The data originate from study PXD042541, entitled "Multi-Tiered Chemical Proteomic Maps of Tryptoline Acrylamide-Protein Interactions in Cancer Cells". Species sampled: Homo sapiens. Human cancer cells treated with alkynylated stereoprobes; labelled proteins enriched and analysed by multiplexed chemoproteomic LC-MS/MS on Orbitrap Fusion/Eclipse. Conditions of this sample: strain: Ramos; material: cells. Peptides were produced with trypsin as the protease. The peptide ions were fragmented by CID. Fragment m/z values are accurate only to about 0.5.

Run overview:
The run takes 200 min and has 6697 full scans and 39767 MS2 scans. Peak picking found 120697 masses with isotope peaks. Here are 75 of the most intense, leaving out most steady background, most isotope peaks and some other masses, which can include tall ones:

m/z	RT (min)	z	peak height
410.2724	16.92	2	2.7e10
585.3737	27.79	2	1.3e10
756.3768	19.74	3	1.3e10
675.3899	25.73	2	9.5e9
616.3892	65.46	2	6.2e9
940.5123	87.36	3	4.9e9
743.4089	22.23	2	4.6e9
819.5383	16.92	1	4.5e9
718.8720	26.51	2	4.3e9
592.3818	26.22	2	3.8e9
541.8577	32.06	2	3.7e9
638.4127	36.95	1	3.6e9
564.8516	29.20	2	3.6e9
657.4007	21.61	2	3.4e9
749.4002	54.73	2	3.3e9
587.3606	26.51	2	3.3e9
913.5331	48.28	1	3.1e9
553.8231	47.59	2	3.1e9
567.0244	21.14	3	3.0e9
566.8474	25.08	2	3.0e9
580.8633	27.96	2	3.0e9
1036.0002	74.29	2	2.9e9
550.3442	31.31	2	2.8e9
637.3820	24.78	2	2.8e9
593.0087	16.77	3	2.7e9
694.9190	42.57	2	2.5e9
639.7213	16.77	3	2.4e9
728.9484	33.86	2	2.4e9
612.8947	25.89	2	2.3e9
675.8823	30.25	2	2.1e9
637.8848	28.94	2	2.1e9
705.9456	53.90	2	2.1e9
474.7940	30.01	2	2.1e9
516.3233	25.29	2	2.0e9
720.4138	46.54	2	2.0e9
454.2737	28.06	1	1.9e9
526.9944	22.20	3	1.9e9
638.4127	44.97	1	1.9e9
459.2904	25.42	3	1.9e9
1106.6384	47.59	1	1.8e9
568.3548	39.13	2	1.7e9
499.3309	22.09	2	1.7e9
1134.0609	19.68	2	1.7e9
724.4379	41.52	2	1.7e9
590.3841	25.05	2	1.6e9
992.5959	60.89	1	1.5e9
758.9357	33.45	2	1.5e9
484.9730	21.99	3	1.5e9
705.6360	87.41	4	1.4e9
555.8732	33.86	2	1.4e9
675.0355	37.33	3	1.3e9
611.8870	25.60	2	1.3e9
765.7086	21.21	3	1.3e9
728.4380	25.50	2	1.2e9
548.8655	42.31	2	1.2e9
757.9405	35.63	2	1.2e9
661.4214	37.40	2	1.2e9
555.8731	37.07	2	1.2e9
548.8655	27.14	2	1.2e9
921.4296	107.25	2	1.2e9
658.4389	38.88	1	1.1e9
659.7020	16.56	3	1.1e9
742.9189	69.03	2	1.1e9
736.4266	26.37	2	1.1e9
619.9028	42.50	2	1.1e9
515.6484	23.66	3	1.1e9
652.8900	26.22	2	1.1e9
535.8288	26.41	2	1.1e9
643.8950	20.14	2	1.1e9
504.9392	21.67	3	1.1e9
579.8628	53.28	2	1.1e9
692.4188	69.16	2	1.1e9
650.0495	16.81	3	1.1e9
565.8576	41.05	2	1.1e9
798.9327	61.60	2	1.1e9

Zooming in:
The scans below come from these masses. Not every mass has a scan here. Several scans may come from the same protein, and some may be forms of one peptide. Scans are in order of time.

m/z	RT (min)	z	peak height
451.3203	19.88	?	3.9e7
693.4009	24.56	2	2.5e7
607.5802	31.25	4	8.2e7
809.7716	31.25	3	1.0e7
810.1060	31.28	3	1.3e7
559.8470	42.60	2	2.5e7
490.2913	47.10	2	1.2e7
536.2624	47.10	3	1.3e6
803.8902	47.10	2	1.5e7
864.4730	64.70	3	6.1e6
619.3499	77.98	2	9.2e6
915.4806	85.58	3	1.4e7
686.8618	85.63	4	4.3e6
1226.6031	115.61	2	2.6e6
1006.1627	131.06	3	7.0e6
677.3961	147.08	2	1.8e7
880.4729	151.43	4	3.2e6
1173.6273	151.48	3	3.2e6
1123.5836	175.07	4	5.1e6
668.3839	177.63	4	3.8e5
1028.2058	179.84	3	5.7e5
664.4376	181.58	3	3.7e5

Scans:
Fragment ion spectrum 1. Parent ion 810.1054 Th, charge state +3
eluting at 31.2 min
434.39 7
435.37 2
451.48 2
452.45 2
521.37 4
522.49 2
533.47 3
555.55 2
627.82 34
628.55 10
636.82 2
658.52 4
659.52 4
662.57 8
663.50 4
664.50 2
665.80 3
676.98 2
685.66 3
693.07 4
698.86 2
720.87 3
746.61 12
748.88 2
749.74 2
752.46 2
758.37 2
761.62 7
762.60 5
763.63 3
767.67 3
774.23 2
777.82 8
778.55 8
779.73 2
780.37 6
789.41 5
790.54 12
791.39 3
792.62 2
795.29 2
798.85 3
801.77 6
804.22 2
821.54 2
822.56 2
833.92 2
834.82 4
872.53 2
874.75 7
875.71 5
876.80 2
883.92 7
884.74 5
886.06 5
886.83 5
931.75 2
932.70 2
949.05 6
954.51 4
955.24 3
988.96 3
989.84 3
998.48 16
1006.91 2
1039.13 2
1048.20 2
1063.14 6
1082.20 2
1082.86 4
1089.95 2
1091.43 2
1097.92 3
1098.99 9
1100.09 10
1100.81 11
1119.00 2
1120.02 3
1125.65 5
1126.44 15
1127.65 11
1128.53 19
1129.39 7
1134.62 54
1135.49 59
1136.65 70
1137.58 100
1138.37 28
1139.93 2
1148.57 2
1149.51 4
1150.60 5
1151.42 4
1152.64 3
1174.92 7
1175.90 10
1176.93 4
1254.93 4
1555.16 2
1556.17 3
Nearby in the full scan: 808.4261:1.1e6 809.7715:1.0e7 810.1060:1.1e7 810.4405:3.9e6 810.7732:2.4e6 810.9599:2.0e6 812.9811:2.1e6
Peak assignments:
521.37 → y4
658.52 → y5
821.54 → y6
627.82 → y7++
533.47 → b2
662.57 → b3
761.62 → b4
931.75 → b6
1174.92 → b9
663.50 → b3 M+1
Possible identities: {"[TMTpro]-EVEVIGGADK[TMTpro]YHSVC[Carbamidomethyl]R isolated at M+1": "90%"}
Source protein: Thymidine kinase, cytosolic (TK1, P04183)

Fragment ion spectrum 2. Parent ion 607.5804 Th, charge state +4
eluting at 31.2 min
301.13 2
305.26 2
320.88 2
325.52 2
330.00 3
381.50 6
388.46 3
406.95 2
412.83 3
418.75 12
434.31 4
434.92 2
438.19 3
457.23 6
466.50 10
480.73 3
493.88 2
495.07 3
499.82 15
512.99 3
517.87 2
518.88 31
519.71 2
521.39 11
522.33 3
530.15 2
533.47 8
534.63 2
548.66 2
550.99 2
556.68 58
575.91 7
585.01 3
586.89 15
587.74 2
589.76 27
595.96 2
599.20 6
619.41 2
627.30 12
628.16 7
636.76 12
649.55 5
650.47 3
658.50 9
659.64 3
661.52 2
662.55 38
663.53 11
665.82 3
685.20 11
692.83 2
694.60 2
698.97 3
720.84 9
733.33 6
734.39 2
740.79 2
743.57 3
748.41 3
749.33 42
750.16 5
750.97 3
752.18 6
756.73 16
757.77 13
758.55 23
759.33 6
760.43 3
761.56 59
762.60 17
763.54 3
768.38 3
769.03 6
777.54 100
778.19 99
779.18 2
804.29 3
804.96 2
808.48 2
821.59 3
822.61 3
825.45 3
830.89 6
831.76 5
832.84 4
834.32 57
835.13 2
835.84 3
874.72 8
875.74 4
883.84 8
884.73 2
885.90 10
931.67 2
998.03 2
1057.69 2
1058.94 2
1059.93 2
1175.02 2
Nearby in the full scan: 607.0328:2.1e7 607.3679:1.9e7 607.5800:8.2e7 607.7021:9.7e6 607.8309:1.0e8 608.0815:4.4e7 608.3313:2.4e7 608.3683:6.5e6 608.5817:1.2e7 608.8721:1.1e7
Peak assignments:
521.39 → y4
658.50 → y5
821.59 → y6
685.20 → y8++
720.84 → y9++
749.33 → y10++
499.82 → y10+++
777.54 → y11++
518.88 → y11+++
834.32 → y12++
556.68 → y12+++
883.84 → y13++
589.76 → y13+++
533.47 → b2
662.55 → b3
761.56 → b4
874.72 → b5
466.50 → b6++
885.90 → b11++
636.76 → b12+++
743.57 → b4-H2O
522.33 → y4 M+1
534.63 → b2 M+1
659.64 → y5 M+1
663.53 → b3 M+1
762.60 → b4 M+1
875.74 → b5 M+1
Possible identities: {"[TMTpro]-EVEVIGGADK[TMTpro]YHSVC[Carbamidomethyl]R": "99%"}
Source protein: Thymidine kinase, cytosolic (TK1, P04183)

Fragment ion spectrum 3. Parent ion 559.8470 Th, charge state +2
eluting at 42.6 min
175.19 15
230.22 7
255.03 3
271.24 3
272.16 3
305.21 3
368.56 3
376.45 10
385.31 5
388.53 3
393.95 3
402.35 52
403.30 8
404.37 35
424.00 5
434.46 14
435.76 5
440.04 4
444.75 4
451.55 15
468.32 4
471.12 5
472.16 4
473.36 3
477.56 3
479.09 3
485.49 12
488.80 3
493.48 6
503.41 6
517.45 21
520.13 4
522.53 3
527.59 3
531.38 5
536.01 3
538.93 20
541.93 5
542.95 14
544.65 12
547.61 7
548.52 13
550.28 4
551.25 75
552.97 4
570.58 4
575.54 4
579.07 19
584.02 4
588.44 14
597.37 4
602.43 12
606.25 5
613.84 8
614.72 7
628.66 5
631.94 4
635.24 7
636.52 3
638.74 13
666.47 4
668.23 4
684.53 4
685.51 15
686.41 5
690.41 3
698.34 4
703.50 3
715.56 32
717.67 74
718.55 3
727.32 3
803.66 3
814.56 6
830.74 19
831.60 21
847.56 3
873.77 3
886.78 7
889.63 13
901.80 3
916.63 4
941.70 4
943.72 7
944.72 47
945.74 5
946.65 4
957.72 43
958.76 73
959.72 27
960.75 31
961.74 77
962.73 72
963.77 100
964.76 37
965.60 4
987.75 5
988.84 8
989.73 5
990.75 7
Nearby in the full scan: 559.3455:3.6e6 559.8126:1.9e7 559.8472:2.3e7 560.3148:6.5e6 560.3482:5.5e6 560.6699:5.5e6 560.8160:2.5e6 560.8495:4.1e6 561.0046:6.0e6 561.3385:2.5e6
Peak assignments:
175.19 → y1
402.35 → y3
531.38 → y4
602.43 → y5
715.56 → y6
404.37 → b1
517.45 → b2
588.44 → b3
717.67 → b4
830.74 → b5
944.72 → b6
271.24 → y2-H2O
385.31 → y3-NH3
570.58 → b3-H2O
376.45 → a1
551.25 → prec-H2O++
403.30 → y3 M+1
718.55 → b4 M+1
945.74 → b6 M+1
Possible identities: {"[TMTpro]-VLAELNR": "98%"}
Source protein: Ribosomal oxygenase 1 (RIOX1, Q9H6W3)

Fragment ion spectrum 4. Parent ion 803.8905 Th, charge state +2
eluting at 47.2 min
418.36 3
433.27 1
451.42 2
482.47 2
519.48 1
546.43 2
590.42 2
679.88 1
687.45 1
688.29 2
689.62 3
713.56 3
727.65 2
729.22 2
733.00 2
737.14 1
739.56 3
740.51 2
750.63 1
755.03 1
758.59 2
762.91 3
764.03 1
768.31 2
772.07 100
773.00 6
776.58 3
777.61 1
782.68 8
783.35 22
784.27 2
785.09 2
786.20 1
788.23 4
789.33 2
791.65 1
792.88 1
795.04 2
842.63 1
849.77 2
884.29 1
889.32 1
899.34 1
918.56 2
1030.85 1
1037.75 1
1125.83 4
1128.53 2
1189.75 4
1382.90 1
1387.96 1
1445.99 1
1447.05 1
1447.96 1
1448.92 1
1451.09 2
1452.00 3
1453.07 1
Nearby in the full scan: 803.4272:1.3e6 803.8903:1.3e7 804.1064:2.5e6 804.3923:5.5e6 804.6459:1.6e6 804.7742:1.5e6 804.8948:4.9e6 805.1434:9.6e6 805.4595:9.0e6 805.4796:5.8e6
Peak assignments:
758.59 → y5
1189.75 → y9
418.36 → b1
689.62 → b4
1125.83 → b7
Possible identities: {"[TMTpro]-LTAVC[Carbamidomethyl]M[Oxidation]EC[Carbamidomethyl]FR": "90%"}
Source protein: Thymidine kinase, cytosolic (TK1, P04183)

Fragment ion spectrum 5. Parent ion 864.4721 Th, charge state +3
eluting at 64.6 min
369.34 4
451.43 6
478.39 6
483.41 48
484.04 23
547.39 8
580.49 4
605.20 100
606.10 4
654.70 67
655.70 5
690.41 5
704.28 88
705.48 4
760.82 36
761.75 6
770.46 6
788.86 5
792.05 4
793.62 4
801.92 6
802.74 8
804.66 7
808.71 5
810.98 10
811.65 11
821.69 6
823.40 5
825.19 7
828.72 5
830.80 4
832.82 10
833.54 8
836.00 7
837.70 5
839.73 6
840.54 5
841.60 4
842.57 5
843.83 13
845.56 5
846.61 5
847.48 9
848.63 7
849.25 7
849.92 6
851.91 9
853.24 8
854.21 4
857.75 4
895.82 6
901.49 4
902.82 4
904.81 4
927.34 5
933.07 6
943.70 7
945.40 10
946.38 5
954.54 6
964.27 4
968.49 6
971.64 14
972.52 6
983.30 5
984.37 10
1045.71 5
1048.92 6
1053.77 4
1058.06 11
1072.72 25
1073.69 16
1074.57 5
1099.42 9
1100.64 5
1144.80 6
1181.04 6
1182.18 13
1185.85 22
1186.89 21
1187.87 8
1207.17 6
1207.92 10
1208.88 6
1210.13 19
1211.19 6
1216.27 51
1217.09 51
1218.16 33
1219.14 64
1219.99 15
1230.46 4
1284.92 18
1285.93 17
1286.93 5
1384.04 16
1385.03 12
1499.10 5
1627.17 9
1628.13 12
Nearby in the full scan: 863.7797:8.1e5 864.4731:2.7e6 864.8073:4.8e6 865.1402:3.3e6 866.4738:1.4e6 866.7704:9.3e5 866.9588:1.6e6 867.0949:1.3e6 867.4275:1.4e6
Peak assignments:
478.39 → y4
857.75 → y7
971.64 → y8
1072.72 → y9
1185.85 → y10
1284.92 → y11
1384.04 → y12
1499.10 → y13
483.41 → b3++
605.20 → b5++
654.70 → b6++
704.28 → b7++
760.82 → b8++
1058.06 → b13++
832.82 → b2-H2O
984.37 → b12-H2O++
1099.42 → b14-H2O++
972.52 → y8 M+1
1073.69 → y9 M+1
1285.93 → y11 M+1
1385.03 → y12 M+1
Possible identities: {"[TMTpro]-K[TMTpro]IDQDVVITNSYETAMR": "99%"}
Source protein: Nipped-B-like protein (NIPBL, Q6KC79)

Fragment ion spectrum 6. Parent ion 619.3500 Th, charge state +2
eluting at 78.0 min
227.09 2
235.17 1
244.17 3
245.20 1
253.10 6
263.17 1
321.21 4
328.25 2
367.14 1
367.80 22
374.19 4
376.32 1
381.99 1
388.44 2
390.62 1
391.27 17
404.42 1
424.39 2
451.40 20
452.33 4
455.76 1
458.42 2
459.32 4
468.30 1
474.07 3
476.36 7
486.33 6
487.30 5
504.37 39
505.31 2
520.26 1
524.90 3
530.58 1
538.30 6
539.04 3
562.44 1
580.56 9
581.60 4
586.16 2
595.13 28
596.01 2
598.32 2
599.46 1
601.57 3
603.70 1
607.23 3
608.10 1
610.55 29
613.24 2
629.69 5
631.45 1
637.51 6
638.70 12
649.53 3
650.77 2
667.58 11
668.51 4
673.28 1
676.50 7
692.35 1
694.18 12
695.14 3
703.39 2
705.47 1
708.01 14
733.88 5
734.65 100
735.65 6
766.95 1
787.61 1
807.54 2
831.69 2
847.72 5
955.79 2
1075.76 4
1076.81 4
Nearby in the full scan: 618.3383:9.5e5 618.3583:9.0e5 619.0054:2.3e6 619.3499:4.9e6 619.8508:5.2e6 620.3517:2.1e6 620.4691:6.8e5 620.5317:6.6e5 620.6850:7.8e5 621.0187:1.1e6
Peak assignments:
451.40 → y1
637.51 → y2
734.65 → y3
847.72 → y4
244.17 → b2
391.27 → b3
504.37 → b4
374.19 → b3-NH3
486.33 → b4-H2O
476.36 → a4
610.55 → prec-H2O++
452.33 → y1 M+1
505.31 → b4 M+1
735.65 → y3 M+1
Possible identities: {"QDFLPWK[TMTpro]": "95%"}
Source protein: Metastasis-associated protein MTA1 (MTA1, Q13330) (or a close relative)

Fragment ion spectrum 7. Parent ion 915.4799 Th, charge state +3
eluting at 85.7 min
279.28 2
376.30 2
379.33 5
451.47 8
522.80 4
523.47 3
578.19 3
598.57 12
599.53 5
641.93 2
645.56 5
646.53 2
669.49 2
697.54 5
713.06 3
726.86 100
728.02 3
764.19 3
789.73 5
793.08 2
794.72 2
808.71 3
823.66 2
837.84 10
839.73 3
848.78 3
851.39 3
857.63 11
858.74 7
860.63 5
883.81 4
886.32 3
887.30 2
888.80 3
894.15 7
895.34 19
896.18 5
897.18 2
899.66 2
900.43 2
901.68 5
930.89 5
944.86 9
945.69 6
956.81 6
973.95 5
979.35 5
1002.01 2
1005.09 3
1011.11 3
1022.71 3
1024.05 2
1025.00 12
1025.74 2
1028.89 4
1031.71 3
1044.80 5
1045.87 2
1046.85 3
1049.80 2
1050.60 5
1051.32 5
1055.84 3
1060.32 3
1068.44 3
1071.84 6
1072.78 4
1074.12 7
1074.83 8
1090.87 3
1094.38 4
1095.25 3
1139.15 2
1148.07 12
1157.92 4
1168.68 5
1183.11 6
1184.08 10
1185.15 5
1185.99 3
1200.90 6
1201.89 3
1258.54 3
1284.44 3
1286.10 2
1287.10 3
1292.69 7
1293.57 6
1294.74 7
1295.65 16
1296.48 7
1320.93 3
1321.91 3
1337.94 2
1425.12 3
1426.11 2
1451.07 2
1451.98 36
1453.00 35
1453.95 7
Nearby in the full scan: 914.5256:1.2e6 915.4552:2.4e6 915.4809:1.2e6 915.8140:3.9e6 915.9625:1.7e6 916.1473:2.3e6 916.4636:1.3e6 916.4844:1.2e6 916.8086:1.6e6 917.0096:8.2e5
Peak assignments:
451.47 → y1
598.57 → y2
697.54 → y3
857.63 → y4
956.81 → y5
1071.84 → y6
1200.90 → y7
1337.94 → y8
376.30 → b1
645.56 → b4
860.63 → b7
1044.80 → b9
1157.92 → b10
1320.93 → b11
837.84 → b14++
895.34 → b15++
944.86 → b16++
599.53 → y2 M+1
646.53 → b4 M+1
858.74 → y4 M+1
1045.87 → b9 M+1
1072.78 → y6 M+1
1201.89 → y7 M+1
Possible identities: {"[TMTpro]-AGPDSAGIALYSHEDVC[Carbamidomethyl]VFK[TMTpro]": "99%"}
Source protein: Histone-arginine methyltransferase CARM1 (CARM1, Q86X55)

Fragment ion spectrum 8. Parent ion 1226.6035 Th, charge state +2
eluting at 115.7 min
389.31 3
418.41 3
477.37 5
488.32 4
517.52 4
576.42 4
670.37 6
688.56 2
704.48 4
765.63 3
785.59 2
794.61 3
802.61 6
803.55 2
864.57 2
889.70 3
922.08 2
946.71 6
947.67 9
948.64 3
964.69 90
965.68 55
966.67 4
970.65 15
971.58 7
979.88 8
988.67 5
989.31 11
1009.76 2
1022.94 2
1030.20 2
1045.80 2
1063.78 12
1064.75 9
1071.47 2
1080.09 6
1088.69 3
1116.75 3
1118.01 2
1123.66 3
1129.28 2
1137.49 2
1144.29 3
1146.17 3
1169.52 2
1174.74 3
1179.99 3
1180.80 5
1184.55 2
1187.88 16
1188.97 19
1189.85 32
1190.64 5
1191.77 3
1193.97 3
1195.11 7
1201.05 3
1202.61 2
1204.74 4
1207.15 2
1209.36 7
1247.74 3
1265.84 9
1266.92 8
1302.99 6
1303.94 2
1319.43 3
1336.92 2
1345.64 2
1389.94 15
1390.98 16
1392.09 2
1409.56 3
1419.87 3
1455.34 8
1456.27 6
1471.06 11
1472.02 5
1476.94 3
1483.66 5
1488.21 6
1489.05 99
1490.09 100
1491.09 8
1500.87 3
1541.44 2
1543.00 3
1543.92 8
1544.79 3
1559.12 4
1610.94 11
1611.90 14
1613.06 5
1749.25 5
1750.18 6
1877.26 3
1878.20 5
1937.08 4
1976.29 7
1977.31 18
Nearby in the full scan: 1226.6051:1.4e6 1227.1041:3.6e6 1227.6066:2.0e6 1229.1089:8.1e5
Peak assignments: -
Possible identities: no peptide assigned

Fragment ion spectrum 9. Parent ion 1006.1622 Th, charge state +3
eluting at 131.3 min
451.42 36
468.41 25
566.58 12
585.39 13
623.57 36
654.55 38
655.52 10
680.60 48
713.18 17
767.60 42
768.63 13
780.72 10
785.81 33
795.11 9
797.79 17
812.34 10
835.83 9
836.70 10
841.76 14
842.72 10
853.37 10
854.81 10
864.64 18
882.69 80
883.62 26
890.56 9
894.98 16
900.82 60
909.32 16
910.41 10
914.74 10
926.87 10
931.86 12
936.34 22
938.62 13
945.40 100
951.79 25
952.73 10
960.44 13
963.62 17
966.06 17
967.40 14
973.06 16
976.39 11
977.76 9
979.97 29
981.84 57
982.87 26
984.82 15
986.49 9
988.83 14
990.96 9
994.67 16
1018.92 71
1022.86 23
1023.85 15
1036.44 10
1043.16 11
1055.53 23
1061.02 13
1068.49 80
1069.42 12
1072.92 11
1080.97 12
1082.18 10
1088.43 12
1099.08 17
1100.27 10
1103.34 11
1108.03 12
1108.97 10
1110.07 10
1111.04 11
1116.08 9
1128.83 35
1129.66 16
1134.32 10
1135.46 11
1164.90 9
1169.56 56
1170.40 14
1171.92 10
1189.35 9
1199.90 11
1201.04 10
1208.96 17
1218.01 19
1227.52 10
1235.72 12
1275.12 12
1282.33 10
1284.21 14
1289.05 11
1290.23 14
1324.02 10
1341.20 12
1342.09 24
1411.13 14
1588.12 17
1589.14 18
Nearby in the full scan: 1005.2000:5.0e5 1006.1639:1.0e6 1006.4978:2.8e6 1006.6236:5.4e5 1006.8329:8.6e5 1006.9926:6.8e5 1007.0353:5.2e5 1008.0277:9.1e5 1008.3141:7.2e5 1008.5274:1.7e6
Peak assignments:
451.42 → y1
566.58 → y2
623.57 → y3
680.60 → y4
767.60 → y5
882.69 → y6
981.84 → y7
1128.83 → y8
1199.90 → y9
468.41 → b1
654.55 → b2
951.79 → b5
1022.86 → b6
1208.96 → b8
945.40 → b14++
1018.92 → b15++
1068.49 → b16++
864.64 → y6-H2O
785.81 → b11-H2O++
900.82 → b13-H2O++
655.52 → b2 M+1
768.63 → y5 M+1
883.62 → y6 M+1
952.73 → b5 M+1
982.87 → y7 M+1
1023.85 → b6 M+1
1129.66 → y8 M+1
1201.04 → y9 M+1
Possible identities: {"[TMTpro]-YWPSLAGEDTYTEAFVDSGGDK[TMTpro]": "99%"}
Source protein: Nuclear pore complex protein Nup133 (NUP133, Q8WUM0)

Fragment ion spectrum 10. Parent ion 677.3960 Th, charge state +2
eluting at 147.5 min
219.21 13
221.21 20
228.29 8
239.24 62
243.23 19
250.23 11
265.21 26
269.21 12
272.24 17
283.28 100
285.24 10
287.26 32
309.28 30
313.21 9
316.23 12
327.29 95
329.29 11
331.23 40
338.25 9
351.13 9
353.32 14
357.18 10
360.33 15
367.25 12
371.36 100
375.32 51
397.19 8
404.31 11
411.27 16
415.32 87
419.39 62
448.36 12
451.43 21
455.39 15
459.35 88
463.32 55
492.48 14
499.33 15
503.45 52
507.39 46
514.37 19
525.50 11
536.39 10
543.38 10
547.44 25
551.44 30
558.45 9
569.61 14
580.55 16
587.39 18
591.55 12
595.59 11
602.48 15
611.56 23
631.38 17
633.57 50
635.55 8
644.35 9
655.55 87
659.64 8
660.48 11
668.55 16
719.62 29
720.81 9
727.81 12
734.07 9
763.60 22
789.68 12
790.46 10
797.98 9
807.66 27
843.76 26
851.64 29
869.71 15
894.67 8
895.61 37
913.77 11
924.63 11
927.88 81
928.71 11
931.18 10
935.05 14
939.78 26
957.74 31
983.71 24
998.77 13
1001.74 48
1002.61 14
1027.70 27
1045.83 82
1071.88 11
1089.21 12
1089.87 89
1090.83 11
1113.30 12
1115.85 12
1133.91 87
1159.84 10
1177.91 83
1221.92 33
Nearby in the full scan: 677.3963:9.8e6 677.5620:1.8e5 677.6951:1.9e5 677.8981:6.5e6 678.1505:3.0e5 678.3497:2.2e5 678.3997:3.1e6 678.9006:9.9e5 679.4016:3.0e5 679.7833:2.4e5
Peak assignments: -
Possible identities: unidentified

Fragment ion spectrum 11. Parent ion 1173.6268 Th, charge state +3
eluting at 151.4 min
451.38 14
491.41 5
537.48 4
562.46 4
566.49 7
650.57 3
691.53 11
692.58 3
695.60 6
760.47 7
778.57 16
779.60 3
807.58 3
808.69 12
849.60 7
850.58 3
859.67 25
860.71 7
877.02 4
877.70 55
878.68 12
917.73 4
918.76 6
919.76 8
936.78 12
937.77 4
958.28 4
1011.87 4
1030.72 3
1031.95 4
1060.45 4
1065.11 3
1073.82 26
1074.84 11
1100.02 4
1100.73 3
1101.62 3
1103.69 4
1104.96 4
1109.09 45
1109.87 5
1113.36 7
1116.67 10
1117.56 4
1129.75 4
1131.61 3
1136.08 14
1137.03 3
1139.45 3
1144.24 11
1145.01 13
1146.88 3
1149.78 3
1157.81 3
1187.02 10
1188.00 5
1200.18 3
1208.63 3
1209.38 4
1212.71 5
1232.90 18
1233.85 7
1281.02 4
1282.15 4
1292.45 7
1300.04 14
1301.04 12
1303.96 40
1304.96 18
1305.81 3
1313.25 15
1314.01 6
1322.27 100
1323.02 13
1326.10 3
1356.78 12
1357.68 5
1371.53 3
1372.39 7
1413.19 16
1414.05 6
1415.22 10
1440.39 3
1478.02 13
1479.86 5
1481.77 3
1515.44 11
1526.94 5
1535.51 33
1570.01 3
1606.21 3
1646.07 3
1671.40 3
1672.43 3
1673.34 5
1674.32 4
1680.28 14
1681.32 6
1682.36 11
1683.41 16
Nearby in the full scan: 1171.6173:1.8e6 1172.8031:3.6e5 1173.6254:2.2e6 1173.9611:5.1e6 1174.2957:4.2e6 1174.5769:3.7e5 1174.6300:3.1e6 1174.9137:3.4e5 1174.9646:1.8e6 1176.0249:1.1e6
Peak assignments:
451.38 → y1
566.49 → y2
695.60 → y3
808.69 → y4
936.78 → y5
1073.82 → y6
1187.02 → y7
1300.04 → y8
958.28 → y14++
1031.95 → y15++
1060.45 → y16++
1109.09 → y17++
1144.24 → y18++
1371.53 → y22++
1415.22 → y23++
491.41 → b1
562.46 → b2
691.53 → b3
778.57 → b4
877.70 → b5
1103.69 → b7
1232.90 → b8
1303.96 → b9
1292.45 → b21++
918.76 → y5-H2O
919.76 → y5-NH3
859.67 → b5-H2O
1413.19 → y9 or b23++
692.58 → b3 M+1
779.60 → b4 M+1
860.71 → b5-H2O M+1
878.68 → b5 M+1
937.77 → y5 M+1
1074.84 → y6 M+1
1188.00 → y7 M+1
1233.85 → b8 M+1
1301.04 → y8 M+1
1304.96 → b9 M+1
Possible identities: {"[TMTpro]-WAESVPEEAPGFSNTSLIILHQLEDK[TMTpro]": "99%"}
Source protein: Nuclear pore complex protein Nup133 (NUP133, Q8WUM0)

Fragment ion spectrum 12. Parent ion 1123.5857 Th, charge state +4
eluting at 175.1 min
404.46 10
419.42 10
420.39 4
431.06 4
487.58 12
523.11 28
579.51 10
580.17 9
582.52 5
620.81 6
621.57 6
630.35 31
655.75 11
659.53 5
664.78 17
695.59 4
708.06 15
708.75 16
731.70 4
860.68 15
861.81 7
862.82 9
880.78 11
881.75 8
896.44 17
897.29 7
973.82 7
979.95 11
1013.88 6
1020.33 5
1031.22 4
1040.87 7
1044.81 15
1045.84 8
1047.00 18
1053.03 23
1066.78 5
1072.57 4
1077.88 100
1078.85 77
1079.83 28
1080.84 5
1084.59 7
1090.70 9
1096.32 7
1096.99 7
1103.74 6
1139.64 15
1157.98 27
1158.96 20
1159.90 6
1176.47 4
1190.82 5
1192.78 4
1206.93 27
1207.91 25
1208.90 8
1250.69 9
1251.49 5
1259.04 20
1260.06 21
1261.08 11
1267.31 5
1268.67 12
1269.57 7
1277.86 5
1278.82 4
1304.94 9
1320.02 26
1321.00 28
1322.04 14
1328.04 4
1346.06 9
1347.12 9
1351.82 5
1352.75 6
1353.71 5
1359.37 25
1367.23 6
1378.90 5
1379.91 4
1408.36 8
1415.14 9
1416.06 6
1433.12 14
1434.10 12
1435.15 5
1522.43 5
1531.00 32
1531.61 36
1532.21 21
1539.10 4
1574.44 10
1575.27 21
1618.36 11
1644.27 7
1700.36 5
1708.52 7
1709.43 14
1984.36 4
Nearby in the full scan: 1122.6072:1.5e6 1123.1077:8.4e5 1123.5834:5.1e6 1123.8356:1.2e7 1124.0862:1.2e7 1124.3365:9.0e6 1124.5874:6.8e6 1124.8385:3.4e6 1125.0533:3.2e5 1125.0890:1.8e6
Peak assignments:
419.42 → y3
582.52 → y4
695.59 → y5
1077.88 → y9
1206.93 → y10
1320.02 → y11
1072.57 → y19++
404.46 → b1
731.70 → b4
860.68 → b5
973.82 → b6
487.58 → b6++
1044.81 → b7
523.11 → b7++
1157.98 → b8
1259.04 → b9
630.35 → b9++
1346.06 → b10
1433.12 → b11
896.44 → b14++
1328.04 → b10-H2O
1415.14 → b11-H2O
861.81 → b5 M+1
1045.84 → b7 M+1
1078.85 → y9 M+1
1158.96 → b8 M+1
1207.91 → y10 M+1
1347.12 → b10 M+1
1416.06 → b11-H2O M+1
1434.10 → b11 M+1
Possible identities: {"[TMTpro]-VPTEELALTSSPNFSQDDLGEPVLQTVLEPGDLLYFPR": "90%"}
Source protein: Ribosomal oxygenase 1 (RIOX1, Q9H6W3)

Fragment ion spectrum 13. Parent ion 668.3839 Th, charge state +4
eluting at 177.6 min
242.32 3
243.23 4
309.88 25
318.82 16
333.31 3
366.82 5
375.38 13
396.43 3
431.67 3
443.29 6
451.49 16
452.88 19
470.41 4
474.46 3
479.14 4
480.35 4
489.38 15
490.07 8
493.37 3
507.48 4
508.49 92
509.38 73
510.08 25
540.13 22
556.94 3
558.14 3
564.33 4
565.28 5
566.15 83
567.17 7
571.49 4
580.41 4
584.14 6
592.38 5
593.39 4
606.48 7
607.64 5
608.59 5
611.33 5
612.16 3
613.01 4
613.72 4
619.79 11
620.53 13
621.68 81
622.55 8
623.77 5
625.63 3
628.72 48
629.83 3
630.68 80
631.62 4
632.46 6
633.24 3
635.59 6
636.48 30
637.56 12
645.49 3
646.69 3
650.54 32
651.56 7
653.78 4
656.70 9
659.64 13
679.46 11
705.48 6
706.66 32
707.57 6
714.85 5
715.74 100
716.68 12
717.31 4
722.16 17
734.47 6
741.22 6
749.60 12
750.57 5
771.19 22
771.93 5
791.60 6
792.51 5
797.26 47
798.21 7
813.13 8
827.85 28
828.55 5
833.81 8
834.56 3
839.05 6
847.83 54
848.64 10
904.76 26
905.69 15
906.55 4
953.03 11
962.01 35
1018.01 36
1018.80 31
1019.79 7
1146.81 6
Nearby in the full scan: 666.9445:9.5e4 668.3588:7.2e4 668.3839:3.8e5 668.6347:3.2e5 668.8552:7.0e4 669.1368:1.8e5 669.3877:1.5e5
Peak assignments:
451.49 → y1
508.49 → y2
636.48 → y3
318.82 → y3++
749.60 → y4
375.38 → y4++
489.38 → y6++
540.13 → y7++
621.68 → y8++
706.66 → y10++
771.19 → y11++
827.85 → y12++
791.60 → b4
904.76 → b5
566.15 → b7++
630.68 → b8++
715.74 → b10++
797.26 → b11++
847.83 → b12++
962.01 → b14++
1018.01 → b15++ or b6
637.56 → y3 M+1
750.57 → y4 M+1
905.69 → b5 M+1
Possible identities: {"[TMTpro]-ELEDLIIEAVYTDIIQGK[TMTpro]": "99%"}
Source protein: COP9 signalosome complex subunit 7b (COPS7B, Q9H9Q2)

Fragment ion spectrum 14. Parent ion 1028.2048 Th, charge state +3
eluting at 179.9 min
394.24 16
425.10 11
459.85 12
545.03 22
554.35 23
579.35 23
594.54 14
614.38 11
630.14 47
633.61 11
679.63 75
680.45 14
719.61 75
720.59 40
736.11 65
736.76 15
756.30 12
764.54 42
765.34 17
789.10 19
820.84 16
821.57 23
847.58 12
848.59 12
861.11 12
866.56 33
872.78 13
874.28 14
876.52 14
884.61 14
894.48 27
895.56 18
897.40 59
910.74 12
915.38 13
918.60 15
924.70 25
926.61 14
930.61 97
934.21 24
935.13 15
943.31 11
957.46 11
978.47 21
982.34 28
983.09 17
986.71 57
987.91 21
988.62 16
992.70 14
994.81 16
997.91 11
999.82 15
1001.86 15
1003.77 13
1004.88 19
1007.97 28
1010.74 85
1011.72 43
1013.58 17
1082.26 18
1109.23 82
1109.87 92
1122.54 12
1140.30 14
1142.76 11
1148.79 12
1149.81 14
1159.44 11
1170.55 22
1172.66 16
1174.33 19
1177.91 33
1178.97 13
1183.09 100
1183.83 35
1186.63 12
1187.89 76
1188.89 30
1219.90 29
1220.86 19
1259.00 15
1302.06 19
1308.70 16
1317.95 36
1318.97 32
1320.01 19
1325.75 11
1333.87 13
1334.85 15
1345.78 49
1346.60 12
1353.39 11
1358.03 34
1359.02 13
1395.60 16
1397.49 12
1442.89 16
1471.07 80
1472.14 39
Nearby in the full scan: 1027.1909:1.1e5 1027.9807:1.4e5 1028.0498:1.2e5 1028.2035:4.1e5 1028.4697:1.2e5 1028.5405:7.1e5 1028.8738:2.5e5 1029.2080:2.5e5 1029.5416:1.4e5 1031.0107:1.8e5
Peak assignments:
394.24 → y3
719.61 → y6
866.56 → y7
1013.58 → y8
1442.89 → y12
847.58 → b5
918.60 → b6
1187.89 → b9
1259.00 → b10
1358.03 → b11
1471.07 → b12
764.54 → b13++
943.31 → b16++
1109.23 → b19++
1183.09 → b20++
848.59 → y7-H2O
720.59 → y6 M+1
1188.89 → b9 M+1
1359.02 → b11 M+1
1472.14 → b12 M+1
Possible identities: {"[TMTpro]-DVAQEALGVAVIGIDEGQFFPDIVEF": "90%"}
Source protein: Thymidine kinase, cytosolic (TK1, P04183)

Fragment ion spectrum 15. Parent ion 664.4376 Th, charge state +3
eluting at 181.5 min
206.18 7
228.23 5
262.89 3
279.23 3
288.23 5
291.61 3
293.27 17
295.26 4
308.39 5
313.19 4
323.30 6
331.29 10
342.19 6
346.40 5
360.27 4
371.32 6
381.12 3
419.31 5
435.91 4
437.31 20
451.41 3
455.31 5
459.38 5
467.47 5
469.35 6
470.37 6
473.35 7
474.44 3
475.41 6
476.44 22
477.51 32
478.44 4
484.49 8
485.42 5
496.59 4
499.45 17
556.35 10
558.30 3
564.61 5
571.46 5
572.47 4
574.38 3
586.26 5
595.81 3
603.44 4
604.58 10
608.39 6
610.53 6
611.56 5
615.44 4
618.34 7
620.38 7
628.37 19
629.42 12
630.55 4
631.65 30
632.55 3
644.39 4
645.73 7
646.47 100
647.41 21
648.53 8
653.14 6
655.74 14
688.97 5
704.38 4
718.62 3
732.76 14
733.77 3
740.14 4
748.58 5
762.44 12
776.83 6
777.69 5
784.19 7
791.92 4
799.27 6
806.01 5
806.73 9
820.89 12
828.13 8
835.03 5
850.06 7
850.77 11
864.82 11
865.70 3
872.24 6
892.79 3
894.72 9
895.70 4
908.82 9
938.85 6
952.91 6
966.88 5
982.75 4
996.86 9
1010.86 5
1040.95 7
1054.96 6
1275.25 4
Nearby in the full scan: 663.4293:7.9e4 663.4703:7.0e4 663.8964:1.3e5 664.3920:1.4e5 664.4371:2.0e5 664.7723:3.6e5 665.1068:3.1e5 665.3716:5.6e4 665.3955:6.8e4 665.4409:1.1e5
Peak assignments: -
Possible identities: none found

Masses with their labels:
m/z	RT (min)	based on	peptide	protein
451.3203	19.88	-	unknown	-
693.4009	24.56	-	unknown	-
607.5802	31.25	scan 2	[TMTpro]-EVEVIGGADK[TMTpro]YHSVC[Carbamidomethyl]R	TK1
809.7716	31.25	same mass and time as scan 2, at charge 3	[TMTpro]-EVEVIGGADK[TMTpro]YHSVC[Carbamidomethyl]R	TK1
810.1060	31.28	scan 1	[TMTpro]-EVEVIGGADK[TMTpro]YHSVC[Carbamidomethyl]R isolated at M+1	TK1
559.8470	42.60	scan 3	[TMTpro]-VLAELNR	RIOX1
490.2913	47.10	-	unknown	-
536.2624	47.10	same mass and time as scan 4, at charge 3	[TMTpro]-LTAVC[Carbamidomethyl]M[Oxidation]EC[Carbamidomethyl]FR	TK1
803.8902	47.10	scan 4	[TMTpro]-LTAVC[Carbamidomethyl]M[Oxidation]EC[Carbamidomethyl]FR	TK1
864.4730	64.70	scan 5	[TMTpro]-K[TMTpro]IDQDVVITNSYETAMR	NIPBL
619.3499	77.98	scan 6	QDFLPWK[TMTpro]	MTA1 (or a close relative)
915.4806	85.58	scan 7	[TMTpro]-AGPDSAGIALYSHEDVC[Carbamidomethyl]VFK[TMTpro]	CARM1
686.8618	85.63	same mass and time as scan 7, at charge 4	[TMTpro]-AGPDSAGIALYSHEDVC[Carbamidomethyl]VFK[TMTpro]	CARM1
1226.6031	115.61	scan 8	unknown	-
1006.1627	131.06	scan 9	[TMTpro]-YWPSLAGEDTYTEAFVDSGGDK[TMTpro]	NUP133
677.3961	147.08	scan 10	unknown	-
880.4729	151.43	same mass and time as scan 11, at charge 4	[TMTpro]-WAESVPEEAPGFSNTSLIILHQLEDK[TMTpro]	NUP133
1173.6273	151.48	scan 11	[TMTpro]-WAESVPEEAPGFSNTSLIILHQLEDK[TMTpro]	NUP133
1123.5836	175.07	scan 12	[TMTpro]-VPTEELALTSSPNFSQDDLGEPVLQTVLEPGDLLYFPR	RIOX1
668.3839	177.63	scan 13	[TMTpro]-ELEDLIIEAVYTDIIQGK[TMTpro]	COPS7B
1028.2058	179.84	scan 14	[TMTpro]-DVAQEALGVAVIGIDEGQFFPDIVEF	TK1
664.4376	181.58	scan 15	unknown	-

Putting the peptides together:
- Scans 1, 2, 4 and 14: 3 peptides of Thymidine kinase, cytosolic (TK1, P04183). These scans cover residues 83-108, 149-158 and 171-186 of its 234 residues.
- Scans 3 and 12: 2 peptides of Ribosomal oxygenase 1 (RIOX1, Q9H6W3). These scans cover residues 188-194 and 364-401 of its 641 residues.
- Scans 9 and 11: 2 peptides of Nuclear pore complex protein Nup133 (NUP133, Q8WUM0). These scans cover residues 186-207 and 579-604 of its 1156 residues.